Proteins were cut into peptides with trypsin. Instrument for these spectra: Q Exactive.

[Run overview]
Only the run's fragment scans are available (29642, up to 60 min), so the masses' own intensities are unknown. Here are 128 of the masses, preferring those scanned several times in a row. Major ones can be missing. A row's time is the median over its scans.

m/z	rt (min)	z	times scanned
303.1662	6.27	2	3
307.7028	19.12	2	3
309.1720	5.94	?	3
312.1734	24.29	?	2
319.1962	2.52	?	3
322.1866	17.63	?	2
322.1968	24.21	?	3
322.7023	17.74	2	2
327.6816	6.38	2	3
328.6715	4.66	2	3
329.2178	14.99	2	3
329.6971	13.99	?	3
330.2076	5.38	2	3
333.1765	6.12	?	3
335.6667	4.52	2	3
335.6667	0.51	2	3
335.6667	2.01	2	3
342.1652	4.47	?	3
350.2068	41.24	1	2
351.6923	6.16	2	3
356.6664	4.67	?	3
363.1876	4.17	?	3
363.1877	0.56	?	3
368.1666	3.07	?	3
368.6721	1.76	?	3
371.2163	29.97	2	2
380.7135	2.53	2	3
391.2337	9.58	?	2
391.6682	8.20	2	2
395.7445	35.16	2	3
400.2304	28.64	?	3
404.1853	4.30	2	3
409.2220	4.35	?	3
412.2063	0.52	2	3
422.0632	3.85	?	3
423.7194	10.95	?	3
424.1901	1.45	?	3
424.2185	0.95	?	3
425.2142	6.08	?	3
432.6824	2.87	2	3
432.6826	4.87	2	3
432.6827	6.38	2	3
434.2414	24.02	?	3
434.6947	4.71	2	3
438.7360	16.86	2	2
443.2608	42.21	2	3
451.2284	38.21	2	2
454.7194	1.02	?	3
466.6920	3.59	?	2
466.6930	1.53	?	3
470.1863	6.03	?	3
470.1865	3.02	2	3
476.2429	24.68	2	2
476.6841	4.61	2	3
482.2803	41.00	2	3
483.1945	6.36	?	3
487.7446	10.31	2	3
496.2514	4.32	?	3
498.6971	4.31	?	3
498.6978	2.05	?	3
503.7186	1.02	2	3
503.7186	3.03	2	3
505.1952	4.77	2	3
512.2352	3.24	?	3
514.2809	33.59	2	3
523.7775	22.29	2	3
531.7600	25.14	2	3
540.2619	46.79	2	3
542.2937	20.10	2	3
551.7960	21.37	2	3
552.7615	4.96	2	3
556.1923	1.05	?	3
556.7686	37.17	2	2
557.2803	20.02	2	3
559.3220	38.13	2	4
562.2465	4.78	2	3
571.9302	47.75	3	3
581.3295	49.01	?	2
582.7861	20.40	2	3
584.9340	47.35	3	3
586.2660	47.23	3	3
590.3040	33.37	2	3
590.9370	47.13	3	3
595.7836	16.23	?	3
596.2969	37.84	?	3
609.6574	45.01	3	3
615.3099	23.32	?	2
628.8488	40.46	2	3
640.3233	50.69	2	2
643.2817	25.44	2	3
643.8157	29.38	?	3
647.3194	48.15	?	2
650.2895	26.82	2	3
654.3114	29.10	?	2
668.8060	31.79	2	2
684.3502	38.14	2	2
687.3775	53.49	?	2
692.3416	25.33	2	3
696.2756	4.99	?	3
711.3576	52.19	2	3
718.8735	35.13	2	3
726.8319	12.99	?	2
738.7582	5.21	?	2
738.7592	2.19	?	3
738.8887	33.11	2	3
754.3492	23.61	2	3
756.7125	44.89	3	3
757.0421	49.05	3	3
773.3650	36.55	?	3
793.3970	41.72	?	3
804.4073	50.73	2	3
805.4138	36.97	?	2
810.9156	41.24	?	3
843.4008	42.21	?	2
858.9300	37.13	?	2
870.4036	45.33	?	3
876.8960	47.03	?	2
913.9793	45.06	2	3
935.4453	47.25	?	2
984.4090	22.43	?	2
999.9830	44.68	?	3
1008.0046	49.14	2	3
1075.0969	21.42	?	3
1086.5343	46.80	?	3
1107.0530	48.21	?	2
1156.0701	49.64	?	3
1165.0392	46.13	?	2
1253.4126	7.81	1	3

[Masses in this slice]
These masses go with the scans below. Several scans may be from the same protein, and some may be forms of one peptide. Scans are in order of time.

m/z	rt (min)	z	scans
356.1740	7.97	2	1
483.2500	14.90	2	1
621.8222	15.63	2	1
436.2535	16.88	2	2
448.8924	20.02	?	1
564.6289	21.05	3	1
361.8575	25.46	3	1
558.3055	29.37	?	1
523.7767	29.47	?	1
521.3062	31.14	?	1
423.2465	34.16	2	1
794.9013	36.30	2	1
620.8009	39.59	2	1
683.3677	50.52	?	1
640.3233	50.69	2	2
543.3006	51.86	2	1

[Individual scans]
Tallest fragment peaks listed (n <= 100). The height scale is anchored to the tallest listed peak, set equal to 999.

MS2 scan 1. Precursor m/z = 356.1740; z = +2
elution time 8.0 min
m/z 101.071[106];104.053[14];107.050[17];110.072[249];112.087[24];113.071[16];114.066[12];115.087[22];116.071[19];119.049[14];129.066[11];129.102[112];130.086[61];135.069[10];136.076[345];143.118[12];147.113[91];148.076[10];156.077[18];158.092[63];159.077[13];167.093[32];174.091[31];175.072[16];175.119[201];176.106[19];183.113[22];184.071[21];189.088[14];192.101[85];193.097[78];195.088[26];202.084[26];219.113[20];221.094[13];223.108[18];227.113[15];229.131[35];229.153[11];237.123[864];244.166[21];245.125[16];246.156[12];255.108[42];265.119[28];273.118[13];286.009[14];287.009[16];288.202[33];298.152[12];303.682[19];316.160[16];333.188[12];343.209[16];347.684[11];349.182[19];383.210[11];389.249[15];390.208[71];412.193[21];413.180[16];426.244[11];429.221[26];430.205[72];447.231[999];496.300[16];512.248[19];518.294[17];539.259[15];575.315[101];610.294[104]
Peptide: TYGGSAR
Confidence: 99%
Peak assignments: 175.119 -> y1; 246.156 -> y2; 333.188 -> y3; 390.208 -> y4; 447.231 -> y5; 610.294 -> y6; 265.119 -> b2; 158.092 -> y1-17; 229.131 -> y2-17; 316.160 -> y3-17; 429.221 -> y5-18; 430.205 -> y5-17; 237.123 -> a2; 159.077 -> SA internal; 184.071 -> GGS-18 internal; 193.097 -> YG-28 internal; 202.084 -> GGS internal; 221.094 -> YG internal; 273.118 -> GGSA internal; 112.087 -> imm(R-17); 136.076 -> imm(Y)

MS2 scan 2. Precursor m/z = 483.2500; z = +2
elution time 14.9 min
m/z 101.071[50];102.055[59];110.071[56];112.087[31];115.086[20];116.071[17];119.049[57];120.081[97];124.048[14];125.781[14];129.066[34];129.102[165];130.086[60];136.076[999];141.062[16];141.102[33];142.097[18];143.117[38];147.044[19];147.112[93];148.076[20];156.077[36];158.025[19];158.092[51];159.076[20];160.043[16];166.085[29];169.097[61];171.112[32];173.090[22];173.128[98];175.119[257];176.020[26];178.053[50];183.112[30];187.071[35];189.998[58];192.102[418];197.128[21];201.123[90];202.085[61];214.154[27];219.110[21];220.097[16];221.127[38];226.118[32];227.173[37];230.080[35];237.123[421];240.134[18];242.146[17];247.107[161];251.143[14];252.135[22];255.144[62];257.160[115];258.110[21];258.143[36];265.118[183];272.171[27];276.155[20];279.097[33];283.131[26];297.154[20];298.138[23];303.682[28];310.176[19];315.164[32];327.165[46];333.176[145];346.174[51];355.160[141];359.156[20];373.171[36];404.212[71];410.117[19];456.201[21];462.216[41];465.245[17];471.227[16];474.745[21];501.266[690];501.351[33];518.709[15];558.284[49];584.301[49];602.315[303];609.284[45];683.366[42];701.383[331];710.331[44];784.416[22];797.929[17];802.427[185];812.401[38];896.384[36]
Peptide: YTVTPAGEK
Confidence: 99%
Peak assignments: 147.112 -> y1; 276.155 -> y2; 333.176 -> y3; 404.212 -> y4; 501.266 -> y5; 602.315 -> y6; 701.383 -> y7; 802.427 -> y8; 265.118 -> b2; 129.102 -> y1-18; 130.086 -> y1-17; 258.143 -> y2-18; 315.164 -> y3-18; 584.301 -> y6-18; 683.366 -> y7-18; 784.416 -> y8-18; 247.107 -> b2-18; 346.174 -> b3-18; 237.123 -> a2; 141.102 -> PA-28 internal; 159.076 -> GE-28 internal; 169.097 -> PA internal; 173.128 -> TV-28 internal; 183.112 -> TV-18 internal; 187.071 -> GE internal; 201.123 -> TV internal; 226.118 -> PAG internal; 327.165 -> TPAG internal; 355.160 -> PAGE internal; 102.055 -> imm(E); 136.076 -> imm(Y)
Apparently also in the isolation window: AGETFGEEK (2+), giving 129.066 -> b2; 258.110 -> b3; 359.156 -> b4; 462.216 -> y4; 609.284 -> y5; 710.331 -> y6

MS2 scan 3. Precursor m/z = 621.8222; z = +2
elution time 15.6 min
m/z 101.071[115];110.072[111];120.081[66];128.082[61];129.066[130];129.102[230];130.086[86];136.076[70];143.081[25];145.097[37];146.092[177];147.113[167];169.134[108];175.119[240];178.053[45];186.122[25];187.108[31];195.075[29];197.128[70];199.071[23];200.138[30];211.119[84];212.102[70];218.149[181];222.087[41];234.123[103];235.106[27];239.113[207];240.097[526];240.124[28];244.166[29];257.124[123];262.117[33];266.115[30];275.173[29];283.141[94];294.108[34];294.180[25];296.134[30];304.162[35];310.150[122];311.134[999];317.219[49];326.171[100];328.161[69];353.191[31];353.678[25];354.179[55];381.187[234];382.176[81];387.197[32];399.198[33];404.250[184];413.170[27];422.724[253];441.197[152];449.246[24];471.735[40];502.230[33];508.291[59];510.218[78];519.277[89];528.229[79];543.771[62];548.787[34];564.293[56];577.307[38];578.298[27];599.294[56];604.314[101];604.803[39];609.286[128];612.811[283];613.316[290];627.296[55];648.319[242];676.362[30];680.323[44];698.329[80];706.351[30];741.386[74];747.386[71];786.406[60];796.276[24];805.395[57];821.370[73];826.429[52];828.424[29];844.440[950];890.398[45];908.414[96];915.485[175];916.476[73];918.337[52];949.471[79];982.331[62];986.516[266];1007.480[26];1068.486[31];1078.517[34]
Peptide: QQAAPVEDSVAK
Confidence: 99%
Peak assignments: 147.113 -> y1; 218.149 -> y2; 317.219 -> y3; 404.250 -> y4; 519.277 -> y5; 648.319 -> y6; 747.386 -> y7; 844.440 -> y8; 422.724 -> y8^2+; 915.485 -> y9; 986.516 -> y10; 257.124 -> b2; 328.161 -> b3; 399.198 -> b4; 129.102 -> y1-18; 130.086 -> y1-17; 200.138 -> y2-18; 826.429 -> y8-18; 548.787 -> y11-18^2+; 239.113 -> b2-18; 240.097 -> b2-17; 310.150 -> b3-18; 311.134 -> b3-17; 381.187 -> b4-18; 382.176 -> b4-17; 577.307 -> b6-18; 578.298 -> b6-17; 706.351 -> b7-18; 908.414 -> b9-18; 1007.480 -> b10-18; 1078.517 -> b11-18; 101.071 -> a1; 612.811 -> prec-18^2+; 143.081 -> AA internal; 169.134 -> PV-28 internal; 187.108 -> SV internal; 197.128 -> PV internal; 326.171 -> PVE internal; 441.197 -> PVED internal; 528.229 -> PVEDS internal; 627.296 -> PVEDSV internal; 613.316 -> prec-18^2+ 13C

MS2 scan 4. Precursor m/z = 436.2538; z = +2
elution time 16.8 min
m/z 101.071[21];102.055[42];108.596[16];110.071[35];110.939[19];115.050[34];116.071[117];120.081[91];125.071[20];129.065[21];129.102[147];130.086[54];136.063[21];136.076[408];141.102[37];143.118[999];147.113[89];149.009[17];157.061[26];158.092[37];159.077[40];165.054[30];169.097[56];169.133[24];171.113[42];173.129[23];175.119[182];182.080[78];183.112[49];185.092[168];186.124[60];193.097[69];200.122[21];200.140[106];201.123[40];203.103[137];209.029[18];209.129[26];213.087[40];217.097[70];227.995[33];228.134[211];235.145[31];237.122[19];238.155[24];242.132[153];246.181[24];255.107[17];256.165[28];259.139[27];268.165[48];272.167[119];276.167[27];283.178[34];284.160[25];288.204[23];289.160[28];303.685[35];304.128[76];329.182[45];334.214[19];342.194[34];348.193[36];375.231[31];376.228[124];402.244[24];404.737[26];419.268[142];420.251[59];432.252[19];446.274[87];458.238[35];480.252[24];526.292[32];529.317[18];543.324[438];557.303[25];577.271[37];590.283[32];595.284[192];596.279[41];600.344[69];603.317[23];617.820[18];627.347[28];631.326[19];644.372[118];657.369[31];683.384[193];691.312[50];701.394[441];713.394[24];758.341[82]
Peptide: [Carbamidomethyl]-IGTPAVTR
Confidence: 85%
Alternative assignments: another sequence or form (15%)
Peak assignments: 175.119 -> y1; 276.167 -> y2; 375.231 -> y3; 446.274 -> y4; 543.324 -> y5; 272.167 -> y5^2+; 644.372 -> y6; 701.394 -> y7; 171.113 -> b1; 228.134 -> b2; 329.182 -> b3; 158.092 -> y1-17; 259.139 -> y2-17; 627.347 -> y6-17; 683.384 -> y7-18; 342.194 -> y7-18^2+; 143.118 -> a1; 200.140 -> a2; 141.102 -> PA-28 internal; 159.077 -> GT internal; 169.097 -> PA internal; 173.129 -> VT-28 internal; 183.112 -> VT-18 internal; 201.123 -> VT internal; 268.165 -> PAV internal

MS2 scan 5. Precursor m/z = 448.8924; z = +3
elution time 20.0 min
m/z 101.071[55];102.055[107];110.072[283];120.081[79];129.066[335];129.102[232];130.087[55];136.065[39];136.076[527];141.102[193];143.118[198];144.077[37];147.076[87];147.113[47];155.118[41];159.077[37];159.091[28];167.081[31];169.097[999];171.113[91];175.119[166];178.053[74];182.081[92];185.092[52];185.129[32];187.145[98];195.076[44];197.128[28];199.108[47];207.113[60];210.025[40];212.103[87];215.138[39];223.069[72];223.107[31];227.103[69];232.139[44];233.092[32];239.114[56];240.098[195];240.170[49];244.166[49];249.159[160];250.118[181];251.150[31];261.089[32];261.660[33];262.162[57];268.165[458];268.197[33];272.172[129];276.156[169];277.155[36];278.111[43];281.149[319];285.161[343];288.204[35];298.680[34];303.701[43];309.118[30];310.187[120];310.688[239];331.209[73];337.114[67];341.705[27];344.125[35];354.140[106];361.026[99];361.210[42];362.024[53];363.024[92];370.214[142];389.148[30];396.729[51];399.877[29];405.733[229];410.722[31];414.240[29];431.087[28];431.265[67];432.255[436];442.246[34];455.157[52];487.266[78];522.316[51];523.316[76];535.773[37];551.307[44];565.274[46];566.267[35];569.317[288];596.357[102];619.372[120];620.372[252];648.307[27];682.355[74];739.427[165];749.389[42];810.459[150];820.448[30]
Peptide: EQNYAGIHTVGR
Confidence: 99%
Peak assignments: 175.119 -> y1; 232.139 -> y2; 331.209 -> y3; 432.255 -> y4; 569.317 -> y5; 285.161 -> y5^2+; 341.705 -> y6^2+; 739.427 -> y7; 370.214 -> y7^2+; 810.459 -> y8; 405.733 -> y8^2+; 487.266 -> y9^2+; 414.240 -> y4-18; 551.307 -> y5-18; 276.156 -> y5-18^2+; 361.210 -> y7-18^2+; 396.729 -> y8-18^2+; 535.773 -> y10-17^2+; 240.098 -> b2-18; 354.140 -> b3-18; 102.055 -> a1; 101.071 -> imm(Q); 110.072 -> imm(H); 136.076 -> imm(Y)

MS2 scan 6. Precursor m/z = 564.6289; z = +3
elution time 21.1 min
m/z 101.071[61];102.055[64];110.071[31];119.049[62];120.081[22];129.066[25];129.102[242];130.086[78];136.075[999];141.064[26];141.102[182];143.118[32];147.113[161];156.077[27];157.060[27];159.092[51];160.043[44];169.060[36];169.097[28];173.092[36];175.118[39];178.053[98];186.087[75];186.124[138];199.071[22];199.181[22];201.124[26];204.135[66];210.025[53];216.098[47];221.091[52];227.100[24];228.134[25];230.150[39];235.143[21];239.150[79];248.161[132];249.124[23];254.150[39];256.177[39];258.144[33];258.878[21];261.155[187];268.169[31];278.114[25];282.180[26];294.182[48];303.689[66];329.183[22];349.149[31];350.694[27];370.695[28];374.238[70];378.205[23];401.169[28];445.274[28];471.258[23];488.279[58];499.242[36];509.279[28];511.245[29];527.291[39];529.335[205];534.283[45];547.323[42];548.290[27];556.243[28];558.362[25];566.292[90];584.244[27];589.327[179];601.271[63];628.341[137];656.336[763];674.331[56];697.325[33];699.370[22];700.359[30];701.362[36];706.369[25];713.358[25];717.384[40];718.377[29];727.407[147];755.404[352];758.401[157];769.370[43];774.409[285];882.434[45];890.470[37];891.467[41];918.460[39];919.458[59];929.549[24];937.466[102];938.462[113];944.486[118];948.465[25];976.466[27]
Peptide: VRPSSEVYGQTNIGGK
Confidence: 99%
Peak assignments: 147.113 -> y1; 204.135 -> y2; 261.155 -> y3; 374.238 -> y4; 488.279 -> y5; 589.327 -> y6; 717.384 -> y7; 774.409 -> y8; 937.466 -> y9; 256.177 -> b2; 527.291 -> b5; 656.336 -> b6; 755.404 -> b7; 378.205 -> b7^2+; 918.460 -> b8; 129.102 -> y1-18; 130.086 -> y1-17; 186.124 -> y2-18; 471.258 -> y5-17; 699.370 -> y7-18; 700.359 -> y7-17; 919.458 -> y9-18; 239.150 -> b2-17; 509.279 -> b5-18; 628.341 -> a6; 727.407 -> a7; 890.470 -> a8; 186.087 -> GQ internal; 216.098 -> TN internal; 221.091 -> YG internal; 228.134 -> NI internal; 329.183 -> TNI internal; 349.149 -> YGQ internal; 101.071 -> imm(Q); 102.055 -> imm(E); 136.075 -> imm(Y); 891.467 -> a8 13C; 938.462 -> y9 13C

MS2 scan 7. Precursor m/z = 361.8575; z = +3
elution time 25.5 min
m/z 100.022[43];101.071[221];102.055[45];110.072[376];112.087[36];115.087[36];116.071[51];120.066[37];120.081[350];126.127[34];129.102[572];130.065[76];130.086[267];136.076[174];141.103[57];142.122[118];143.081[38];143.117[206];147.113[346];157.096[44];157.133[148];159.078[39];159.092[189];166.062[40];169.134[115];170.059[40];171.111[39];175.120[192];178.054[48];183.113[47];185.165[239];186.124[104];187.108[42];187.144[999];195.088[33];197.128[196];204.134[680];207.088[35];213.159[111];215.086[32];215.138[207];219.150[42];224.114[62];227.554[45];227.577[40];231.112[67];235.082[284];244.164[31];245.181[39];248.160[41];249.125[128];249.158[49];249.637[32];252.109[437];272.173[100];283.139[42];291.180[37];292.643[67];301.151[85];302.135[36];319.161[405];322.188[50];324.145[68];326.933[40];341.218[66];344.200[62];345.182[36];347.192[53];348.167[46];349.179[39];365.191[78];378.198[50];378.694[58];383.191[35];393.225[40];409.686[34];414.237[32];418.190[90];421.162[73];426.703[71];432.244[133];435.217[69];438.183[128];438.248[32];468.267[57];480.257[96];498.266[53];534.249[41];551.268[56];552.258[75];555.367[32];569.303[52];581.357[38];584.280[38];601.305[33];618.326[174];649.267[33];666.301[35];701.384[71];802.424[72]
Peptide: TINHWIN[Deamidated]GK
Confidence: 99%
Peak assignments: 147.113 -> y1; 204.134 -> y2; 319.161 -> y3; 432.244 -> y4; 618.326 -> y5; 378.198 -> y6^2+; 435.217 -> y7^2+; 215.138 -> b2; 129.102 -> y1-18; 130.086 -> y1-17; 186.124 -> y2-18; 187.108 -> y2-17; 302.135 -> y3-17; 414.237 -> y4-18; 301.151 -> y5-17^2+; 426.703 -> y7-17^2+; 197.128 -> b2-18; 187.144 -> a2; 365.191 -> INH internal; 551.268 -> INHW internal; 552.258 -> HWIN[Deamidated] internal; 110.072 -> imm(H); 159.092 -> imm(W)

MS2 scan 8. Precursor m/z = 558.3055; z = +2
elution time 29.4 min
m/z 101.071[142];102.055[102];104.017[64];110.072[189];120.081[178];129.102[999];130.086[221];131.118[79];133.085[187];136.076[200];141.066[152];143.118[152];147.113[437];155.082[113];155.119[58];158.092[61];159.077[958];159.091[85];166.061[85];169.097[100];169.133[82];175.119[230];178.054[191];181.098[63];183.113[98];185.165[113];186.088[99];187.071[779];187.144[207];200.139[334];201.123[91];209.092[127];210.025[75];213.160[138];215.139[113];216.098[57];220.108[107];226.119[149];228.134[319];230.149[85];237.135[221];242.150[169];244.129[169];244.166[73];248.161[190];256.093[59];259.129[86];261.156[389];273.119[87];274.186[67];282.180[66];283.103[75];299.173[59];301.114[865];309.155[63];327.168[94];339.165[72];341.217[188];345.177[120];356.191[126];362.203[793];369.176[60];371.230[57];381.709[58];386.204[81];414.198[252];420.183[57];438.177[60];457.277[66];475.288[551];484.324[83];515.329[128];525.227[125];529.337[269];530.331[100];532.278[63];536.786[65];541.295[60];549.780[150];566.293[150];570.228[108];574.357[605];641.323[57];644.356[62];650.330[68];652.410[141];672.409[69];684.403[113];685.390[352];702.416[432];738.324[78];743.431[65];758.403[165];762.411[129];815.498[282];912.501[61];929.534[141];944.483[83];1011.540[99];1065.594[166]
Peptide: DANLQVITNK
Confidence: 99%
Peak assignments: 147.113 -> y1; 261.156 -> y2; 362.203 -> y3; 475.288 -> y4; 574.357 -> y5; 702.416 -> y6; 815.498 -> y7; 929.534 -> y8; 187.071 -> b2; 301.114 -> b3; 414.198 -> b4; 641.323 -> b6; 129.102 -> y1-18; 130.086 -> y1-17; 244.129 -> y2-17; 345.177 -> y3-17; 457.277 -> y4-18; 684.403 -> y6-18; 685.390 -> y6-17; 283.103 -> b3-18; 525.227 -> b5-17; 159.077 -> a2; 273.119 -> a3; 386.204 -> a4; 158.092 -> AN-28 internal; 185.165 -> VI-28 internal; 186.088 -> AN internal; 187.144 -> IT-28 internal; 200.139 -> NL-28 internal; 213.160 -> VI internal; 215.139 -> IT internal; 216.098 -> TN internal; 228.134 -> NL internal; 242.150 -> LQ internal; 299.173 -> ANL internal; 341.217 -> LQV internal; 356.191 -> NLQ internal; 101.071 -> imm(Q)

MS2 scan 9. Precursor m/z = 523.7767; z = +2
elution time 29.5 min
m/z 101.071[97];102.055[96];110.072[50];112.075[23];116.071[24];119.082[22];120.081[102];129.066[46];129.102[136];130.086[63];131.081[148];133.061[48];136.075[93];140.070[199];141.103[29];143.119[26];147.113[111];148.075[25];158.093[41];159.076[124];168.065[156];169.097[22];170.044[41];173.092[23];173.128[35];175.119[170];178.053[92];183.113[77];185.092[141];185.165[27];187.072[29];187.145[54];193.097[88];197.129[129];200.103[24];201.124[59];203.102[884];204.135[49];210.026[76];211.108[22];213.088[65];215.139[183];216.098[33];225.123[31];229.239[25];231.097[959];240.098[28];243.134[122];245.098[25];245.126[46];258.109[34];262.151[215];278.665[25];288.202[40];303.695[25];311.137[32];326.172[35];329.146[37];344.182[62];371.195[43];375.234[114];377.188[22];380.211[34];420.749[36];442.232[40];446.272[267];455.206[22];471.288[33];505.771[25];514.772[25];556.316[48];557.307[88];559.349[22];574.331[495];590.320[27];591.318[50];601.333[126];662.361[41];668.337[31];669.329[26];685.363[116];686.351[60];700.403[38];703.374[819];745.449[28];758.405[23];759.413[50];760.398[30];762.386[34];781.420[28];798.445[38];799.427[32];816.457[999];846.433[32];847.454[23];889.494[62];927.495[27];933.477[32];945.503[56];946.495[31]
Peptide: TEIEQALSR
Confidence: 99%
Peak assignments: 175.119 -> y1; 262.151 -> y2; 375.234 -> y3; 446.272 -> y4; 574.331 -> y5; 703.374 -> y6; 816.457 -> y7; 945.503 -> y8; 231.097 -> b2; 344.182 -> b3; 158.093 -> y1-17; 245.126 -> y2-17; 556.316 -> y5-18; 557.307 -> y5-17; 278.665 -> y5-18^2+; 685.363 -> y6-18; 686.351 -> y6-17; 798.445 -> y7-18; 799.427 -> y7-17; 927.495 -> y8-18; 213.088 -> b2-18; 326.172 -> b3-18; 203.102 -> a2; 514.772 -> prec-18^2+; 173.128 -> LS-28 internal; 183.113 -> LS-18 internal; 200.103 -> QA internal; 201.124 -> LS internal; 215.139 -> EI-28 internal; 225.123 -> EI-18 internal; 240.098 -> EQ-18 internal; 243.134 -> EI internal; 258.109 -> EQ internal; 311.137 -> EQA-18 internal; 329.146 -> EQA internal; 371.195 -> IEQ internal; 442.232 -> IEQA internal; 101.071 -> imm(Q); 102.055 -> imm(E)

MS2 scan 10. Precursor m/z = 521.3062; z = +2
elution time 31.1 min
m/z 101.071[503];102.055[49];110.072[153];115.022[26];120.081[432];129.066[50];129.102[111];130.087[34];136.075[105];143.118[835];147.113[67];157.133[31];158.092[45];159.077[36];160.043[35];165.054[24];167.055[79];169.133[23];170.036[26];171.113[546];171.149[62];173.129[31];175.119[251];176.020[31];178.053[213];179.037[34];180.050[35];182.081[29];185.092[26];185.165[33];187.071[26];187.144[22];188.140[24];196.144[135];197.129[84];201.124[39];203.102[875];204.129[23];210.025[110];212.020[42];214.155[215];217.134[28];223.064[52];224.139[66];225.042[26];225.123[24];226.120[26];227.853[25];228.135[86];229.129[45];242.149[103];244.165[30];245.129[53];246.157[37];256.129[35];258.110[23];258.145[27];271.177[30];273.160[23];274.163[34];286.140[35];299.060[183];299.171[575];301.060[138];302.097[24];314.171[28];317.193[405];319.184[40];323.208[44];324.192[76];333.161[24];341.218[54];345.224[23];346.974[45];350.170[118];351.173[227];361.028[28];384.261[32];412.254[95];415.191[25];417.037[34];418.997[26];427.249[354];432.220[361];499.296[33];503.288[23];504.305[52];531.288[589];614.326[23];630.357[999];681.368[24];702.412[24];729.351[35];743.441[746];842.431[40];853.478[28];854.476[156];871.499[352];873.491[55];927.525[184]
Peptide: AVQIVVDAAR
Confidence: 99%
Peak assignments: 175.119 -> y1; 246.157 -> y2; 317.193 -> y3; 432.220 -> y4; 531.288 -> y5; 630.357 -> y6; 743.441 -> y7; 871.499 -> y8; 171.113 -> b2; 299.171 -> b3; 412.254 -> b4; 158.092 -> y1-17; 229.129 -> y2-17; 415.191 -> y4-17; 854.476 -> y8-17; 427.249 -> y8-18^2+; 143.118 -> a2; 271.177 -> a3; 384.261 -> a4; 159.077 -> DA-28 internal; 187.071 -> DA internal; 214.155 -> QI-28 internal; 228.135 -> VQ internal; 242.149 -> QI internal; 258.110 -> DAA internal; 286.140 -> VDA internal; 314.171 -> VVD internal; 341.218 -> VQI internal; 101.071 -> imm(Q)

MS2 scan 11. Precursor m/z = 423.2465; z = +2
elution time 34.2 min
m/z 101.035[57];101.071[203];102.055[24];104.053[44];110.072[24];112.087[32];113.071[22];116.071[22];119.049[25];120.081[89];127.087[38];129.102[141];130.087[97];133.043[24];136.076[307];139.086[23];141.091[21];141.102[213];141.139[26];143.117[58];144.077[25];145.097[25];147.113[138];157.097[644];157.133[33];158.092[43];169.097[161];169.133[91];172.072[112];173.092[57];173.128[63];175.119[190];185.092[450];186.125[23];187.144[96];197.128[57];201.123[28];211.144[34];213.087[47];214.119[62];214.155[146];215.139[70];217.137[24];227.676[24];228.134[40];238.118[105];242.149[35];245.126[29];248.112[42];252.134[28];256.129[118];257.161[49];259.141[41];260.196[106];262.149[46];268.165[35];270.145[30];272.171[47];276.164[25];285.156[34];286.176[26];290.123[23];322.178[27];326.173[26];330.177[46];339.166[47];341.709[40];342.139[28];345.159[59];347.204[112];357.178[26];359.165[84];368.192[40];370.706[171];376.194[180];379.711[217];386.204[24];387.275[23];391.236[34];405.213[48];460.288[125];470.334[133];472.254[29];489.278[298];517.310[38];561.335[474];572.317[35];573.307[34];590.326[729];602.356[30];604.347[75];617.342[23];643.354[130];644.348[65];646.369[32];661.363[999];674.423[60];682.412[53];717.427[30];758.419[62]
Peptide: [Carbamyl]-GAITIATR
Confidence: 85%
Alternative assignments: another sequence or form (15%)
Peak assignments: 175.119 -> y1; 276.164 -> y2; 347.204 -> y3; 460.288 -> y4; 561.335 -> y5; 674.423 -> y6; 101.035 -> b1; 172.072 -> b2; 285.156 -> b3; 386.204 -> b4; 158.092 -> y1-17; 259.141 -> y2-17; 330.177 -> y3-17; 368.192 -> b4-18; 144.077 -> a2; 257.161 -> a3; 112.087 -> imm(R-17)

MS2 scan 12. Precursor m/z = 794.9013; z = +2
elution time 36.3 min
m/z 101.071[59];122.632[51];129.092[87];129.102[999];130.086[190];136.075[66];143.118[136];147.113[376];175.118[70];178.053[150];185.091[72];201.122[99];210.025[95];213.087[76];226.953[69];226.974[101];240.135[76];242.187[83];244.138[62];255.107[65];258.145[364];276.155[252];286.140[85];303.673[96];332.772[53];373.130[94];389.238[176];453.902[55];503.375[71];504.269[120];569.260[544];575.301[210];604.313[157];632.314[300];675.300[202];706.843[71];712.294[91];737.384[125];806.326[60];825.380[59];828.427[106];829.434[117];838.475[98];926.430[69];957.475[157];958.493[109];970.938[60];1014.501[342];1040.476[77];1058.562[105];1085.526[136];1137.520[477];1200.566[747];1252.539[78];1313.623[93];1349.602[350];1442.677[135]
Peptide: DRFNVPVADADIEK
Confidence: 99%
Peak assignments: 147.113 -> y1; 276.155 -> y2; 389.238 -> y3; 504.269 -> y4; 575.301 -> y5; 957.475 -> y9; 737.384 -> y13^2+; 632.314 -> b5; 828.427 -> b7; 1014.501 -> b9; 1085.526 -> b10; 1200.566 -> b11; 1313.623 -> b12; 1442.677 -> b13; 129.102 -> y1-18; 130.086 -> y1-17; 258.145 -> y2-18; 255.107 -> b2-17; 244.138 -> a2; 286.140 -> VAD internal

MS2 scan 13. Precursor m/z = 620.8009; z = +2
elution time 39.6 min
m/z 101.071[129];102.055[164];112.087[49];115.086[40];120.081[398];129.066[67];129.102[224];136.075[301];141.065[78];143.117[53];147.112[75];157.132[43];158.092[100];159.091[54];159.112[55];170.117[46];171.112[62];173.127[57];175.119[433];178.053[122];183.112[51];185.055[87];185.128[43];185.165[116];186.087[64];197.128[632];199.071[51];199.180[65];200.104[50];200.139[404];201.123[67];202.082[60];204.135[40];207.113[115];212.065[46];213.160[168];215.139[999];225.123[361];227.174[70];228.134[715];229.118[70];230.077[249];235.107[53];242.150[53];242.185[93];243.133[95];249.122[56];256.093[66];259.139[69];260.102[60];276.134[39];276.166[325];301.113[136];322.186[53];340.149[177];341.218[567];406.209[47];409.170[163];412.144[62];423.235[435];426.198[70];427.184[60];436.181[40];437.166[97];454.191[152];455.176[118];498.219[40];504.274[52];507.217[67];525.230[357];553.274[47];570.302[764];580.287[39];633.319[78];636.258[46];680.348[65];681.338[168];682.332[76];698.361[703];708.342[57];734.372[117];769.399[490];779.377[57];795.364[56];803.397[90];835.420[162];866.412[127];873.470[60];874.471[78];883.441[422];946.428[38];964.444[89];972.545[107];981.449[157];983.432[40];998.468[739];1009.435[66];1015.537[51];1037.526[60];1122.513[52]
Peptide: ELDNAQFFTR
Confidence: 99%
Peak assignments: 175.119 -> y1; 276.166 -> y2; 423.235 -> y3; 570.302 -> y4; 698.361 -> y5; 769.399 -> y6; 883.441 -> y7; 998.468 -> y8; 243.133 -> b2; 158.092 -> y1-17; 259.139 -> y2-17; 406.209 -> y3-17; 553.274 -> y4-17; 680.348 -> y5-18; 681.338 -> y5-17; 866.412 -> y7-17; 981.449 -> y8-17; 225.123 -> b2-18; 340.149 -> b3-18; 454.191 -> b4-18; 455.176 -> b4-17; 525.230 -> b5-18; 102.055 -> a1; 215.139 -> a2; 186.087 -> NA internal; 200.104 -> AQ internal; 201.123 -> LD-28 internal; 202.082 -> DN-28 internal; 229.118 -> LD internal; 230.077 -> DN internal; 249.122 -> FT internal; 276.134 -> QF internal; 301.113 -> DNA internal; 101.071 -> imm(Q); 112.087 -> imm(R-17); 120.081 -> imm(F)

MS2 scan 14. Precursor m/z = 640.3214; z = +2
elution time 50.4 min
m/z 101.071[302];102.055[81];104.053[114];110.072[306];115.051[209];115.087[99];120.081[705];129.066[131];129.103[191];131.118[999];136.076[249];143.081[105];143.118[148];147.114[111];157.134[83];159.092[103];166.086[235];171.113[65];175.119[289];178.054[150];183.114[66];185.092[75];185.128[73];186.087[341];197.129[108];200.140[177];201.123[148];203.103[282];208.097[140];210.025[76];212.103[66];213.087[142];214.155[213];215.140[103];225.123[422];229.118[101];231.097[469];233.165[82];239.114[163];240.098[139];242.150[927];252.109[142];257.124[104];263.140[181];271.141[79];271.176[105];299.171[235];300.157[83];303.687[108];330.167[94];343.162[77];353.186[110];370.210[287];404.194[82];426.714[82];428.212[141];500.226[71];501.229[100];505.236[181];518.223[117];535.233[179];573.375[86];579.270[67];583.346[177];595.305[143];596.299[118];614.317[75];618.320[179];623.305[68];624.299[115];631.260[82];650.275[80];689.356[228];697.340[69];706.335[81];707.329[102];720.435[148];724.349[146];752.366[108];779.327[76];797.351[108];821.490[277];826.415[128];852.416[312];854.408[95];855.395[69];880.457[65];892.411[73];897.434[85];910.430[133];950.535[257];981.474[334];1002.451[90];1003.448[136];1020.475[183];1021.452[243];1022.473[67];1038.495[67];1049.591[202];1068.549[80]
Peptide: [Carbamyl]-AAIEYAITNDR
Confidence: 85%
Alternative assignments: another sequence or form (15%)
Peak assignments: 175.119 -> y1; 505.236 -> y4; 618.320 -> y5; 689.356 -> y6; 852.416 -> y7; 426.714 -> y7^2+; 115.051 -> b1; 186.087 -> b2; 299.171 -> b3; 428.212 -> b4; 271.176 -> a3; 102.055 -> imm(E); 136.076 -> imm(Y)

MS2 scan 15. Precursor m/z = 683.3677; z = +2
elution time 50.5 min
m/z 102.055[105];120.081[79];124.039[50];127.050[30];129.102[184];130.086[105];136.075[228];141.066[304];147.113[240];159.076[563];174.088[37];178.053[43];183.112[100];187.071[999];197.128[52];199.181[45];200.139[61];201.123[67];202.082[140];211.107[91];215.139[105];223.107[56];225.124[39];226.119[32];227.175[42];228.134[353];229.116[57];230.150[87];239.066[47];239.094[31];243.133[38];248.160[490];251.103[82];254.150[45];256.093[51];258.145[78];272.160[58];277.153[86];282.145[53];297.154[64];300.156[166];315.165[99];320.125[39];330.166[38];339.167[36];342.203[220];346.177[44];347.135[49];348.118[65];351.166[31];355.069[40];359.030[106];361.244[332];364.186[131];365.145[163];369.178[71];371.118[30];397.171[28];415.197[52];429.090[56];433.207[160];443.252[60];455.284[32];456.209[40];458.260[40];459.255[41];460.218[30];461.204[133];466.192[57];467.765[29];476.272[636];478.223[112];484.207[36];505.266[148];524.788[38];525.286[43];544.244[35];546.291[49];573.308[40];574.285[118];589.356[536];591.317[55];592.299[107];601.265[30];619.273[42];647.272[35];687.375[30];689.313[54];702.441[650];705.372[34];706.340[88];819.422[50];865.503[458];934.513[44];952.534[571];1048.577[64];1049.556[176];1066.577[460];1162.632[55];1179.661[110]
Peptide: GELNSYLIDITK
Confidence: 99%
Peak assignments: 147.113 -> y1; 248.160 -> y2; 361.244 -> y3; 476.272 -> y4; 589.356 -> y5; 702.441 -> y6; 865.503 -> y7; 952.534 -> y8; 1066.577 -> y9; 1179.661 -> y10; 187.071 -> b2; 300.156 -> b3; 129.102 -> y1-18; 130.086 -> y1-17; 230.150 -> y2-18; 458.260 -> y4-18; 467.765 -> y8-18^2+; 1049.556 -> y9-17; 524.788 -> y9-18^2+; 1162.632 -> y10-17; 282.145 -> b3-18; 397.171 -> b4-17; 484.207 -> b5-17; 647.272 -> b6-17; 159.076 -> a2; 272.160 -> a3; 174.088 -> NS-28 internal; 197.128 -> IT-18 internal; 199.181 -> LI-28 internal; 200.139 -> LN-28 internal; 201.123 -> ID-28 internal; 202.082 -> NS internal; 215.139 -> IT internal; 223.107 -> SY-28 internal; 225.124 -> EL-18 internal; 227.175 -> LI internal; 228.134 -> LN internal; 229.116 -> ID internal; 243.133 -> EL internal; 251.103 -> SY internal; 277.153 -> YL internal; 297.154 -> LNS-18 internal; 315.165 -> LNS internal; 330.166 -> DIT internal; 342.203 -> LID internal; 346.177 -> SYL-18 internal; 347.135 -> NSY-18 internal; 364.186 -> SYL internal; 365.145 -> NSY internal; 443.252 -> IDIT internal; 455.284 -> LIDI internal; 505.266 -> YLID internal; 102.055 -> imm(E); 136.075 -> imm(Y); 525.286 -> y9-18^2+ 13C

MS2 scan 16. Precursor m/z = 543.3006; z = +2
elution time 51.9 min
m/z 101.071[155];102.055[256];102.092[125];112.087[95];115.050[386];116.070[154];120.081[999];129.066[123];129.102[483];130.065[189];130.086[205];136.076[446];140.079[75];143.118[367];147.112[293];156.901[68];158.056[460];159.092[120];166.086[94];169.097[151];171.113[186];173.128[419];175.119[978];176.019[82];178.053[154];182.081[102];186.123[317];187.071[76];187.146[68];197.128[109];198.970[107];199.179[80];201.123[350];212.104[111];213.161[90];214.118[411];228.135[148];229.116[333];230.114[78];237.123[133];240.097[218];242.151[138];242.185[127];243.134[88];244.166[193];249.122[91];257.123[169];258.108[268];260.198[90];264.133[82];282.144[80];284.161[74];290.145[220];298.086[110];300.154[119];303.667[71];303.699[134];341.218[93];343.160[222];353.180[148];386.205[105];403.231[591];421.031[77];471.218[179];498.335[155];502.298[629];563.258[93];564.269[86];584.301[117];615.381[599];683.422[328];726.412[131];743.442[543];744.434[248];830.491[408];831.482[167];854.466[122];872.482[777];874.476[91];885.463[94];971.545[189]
Peptide: [Carbamidomethyl]-GVEQLVLDR
Confidence: 90%
Peak assignments: 175.119 -> y1; 290.145 -> y2; 403.231 -> y3; 502.298 -> y4; 615.381 -> y5; 743.442 -> y6; 872.482 -> y7; 971.545 -> y8; 115.050 -> b1; 214.118 -> b2; 343.160 -> b3; 471.218 -> b4; 584.301 -> b5; 386.205 -> y3-17; 726.412 -> y6-17; 854.466 -> y7-18; 186.123 -> a2; 341.218 -> QLV internal; 101.071 -> imm(Q); 102.055 -> imm(E); 112.087 -> imm(R-17)

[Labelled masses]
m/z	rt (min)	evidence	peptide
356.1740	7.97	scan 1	TYGGSAR
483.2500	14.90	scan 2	YTVTPAGEK
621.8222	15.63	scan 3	QQAAPVEDSVAK
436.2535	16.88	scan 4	[Carbamidomethyl]-IGTPAVTR
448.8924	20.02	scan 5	EQNYAGIHTVGR
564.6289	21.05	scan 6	VRPSSEVYGQTNIGGK
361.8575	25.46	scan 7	TINHWIN[Deamidated]GK
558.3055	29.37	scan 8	DANLQVITNK
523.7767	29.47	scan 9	TEIEQALSR
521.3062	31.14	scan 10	AVQIVVDAAR
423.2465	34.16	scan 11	[Carbamyl]-GAITIATR
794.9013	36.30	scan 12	DRFNVPVADADIEK
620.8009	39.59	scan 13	ELDNAQFFTR
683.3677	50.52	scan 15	GELNSYLIDITK
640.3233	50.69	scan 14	[Carbamyl]-AAIEYAITNDR
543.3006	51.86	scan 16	[Carbamidomethyl]-GVEQLVLDR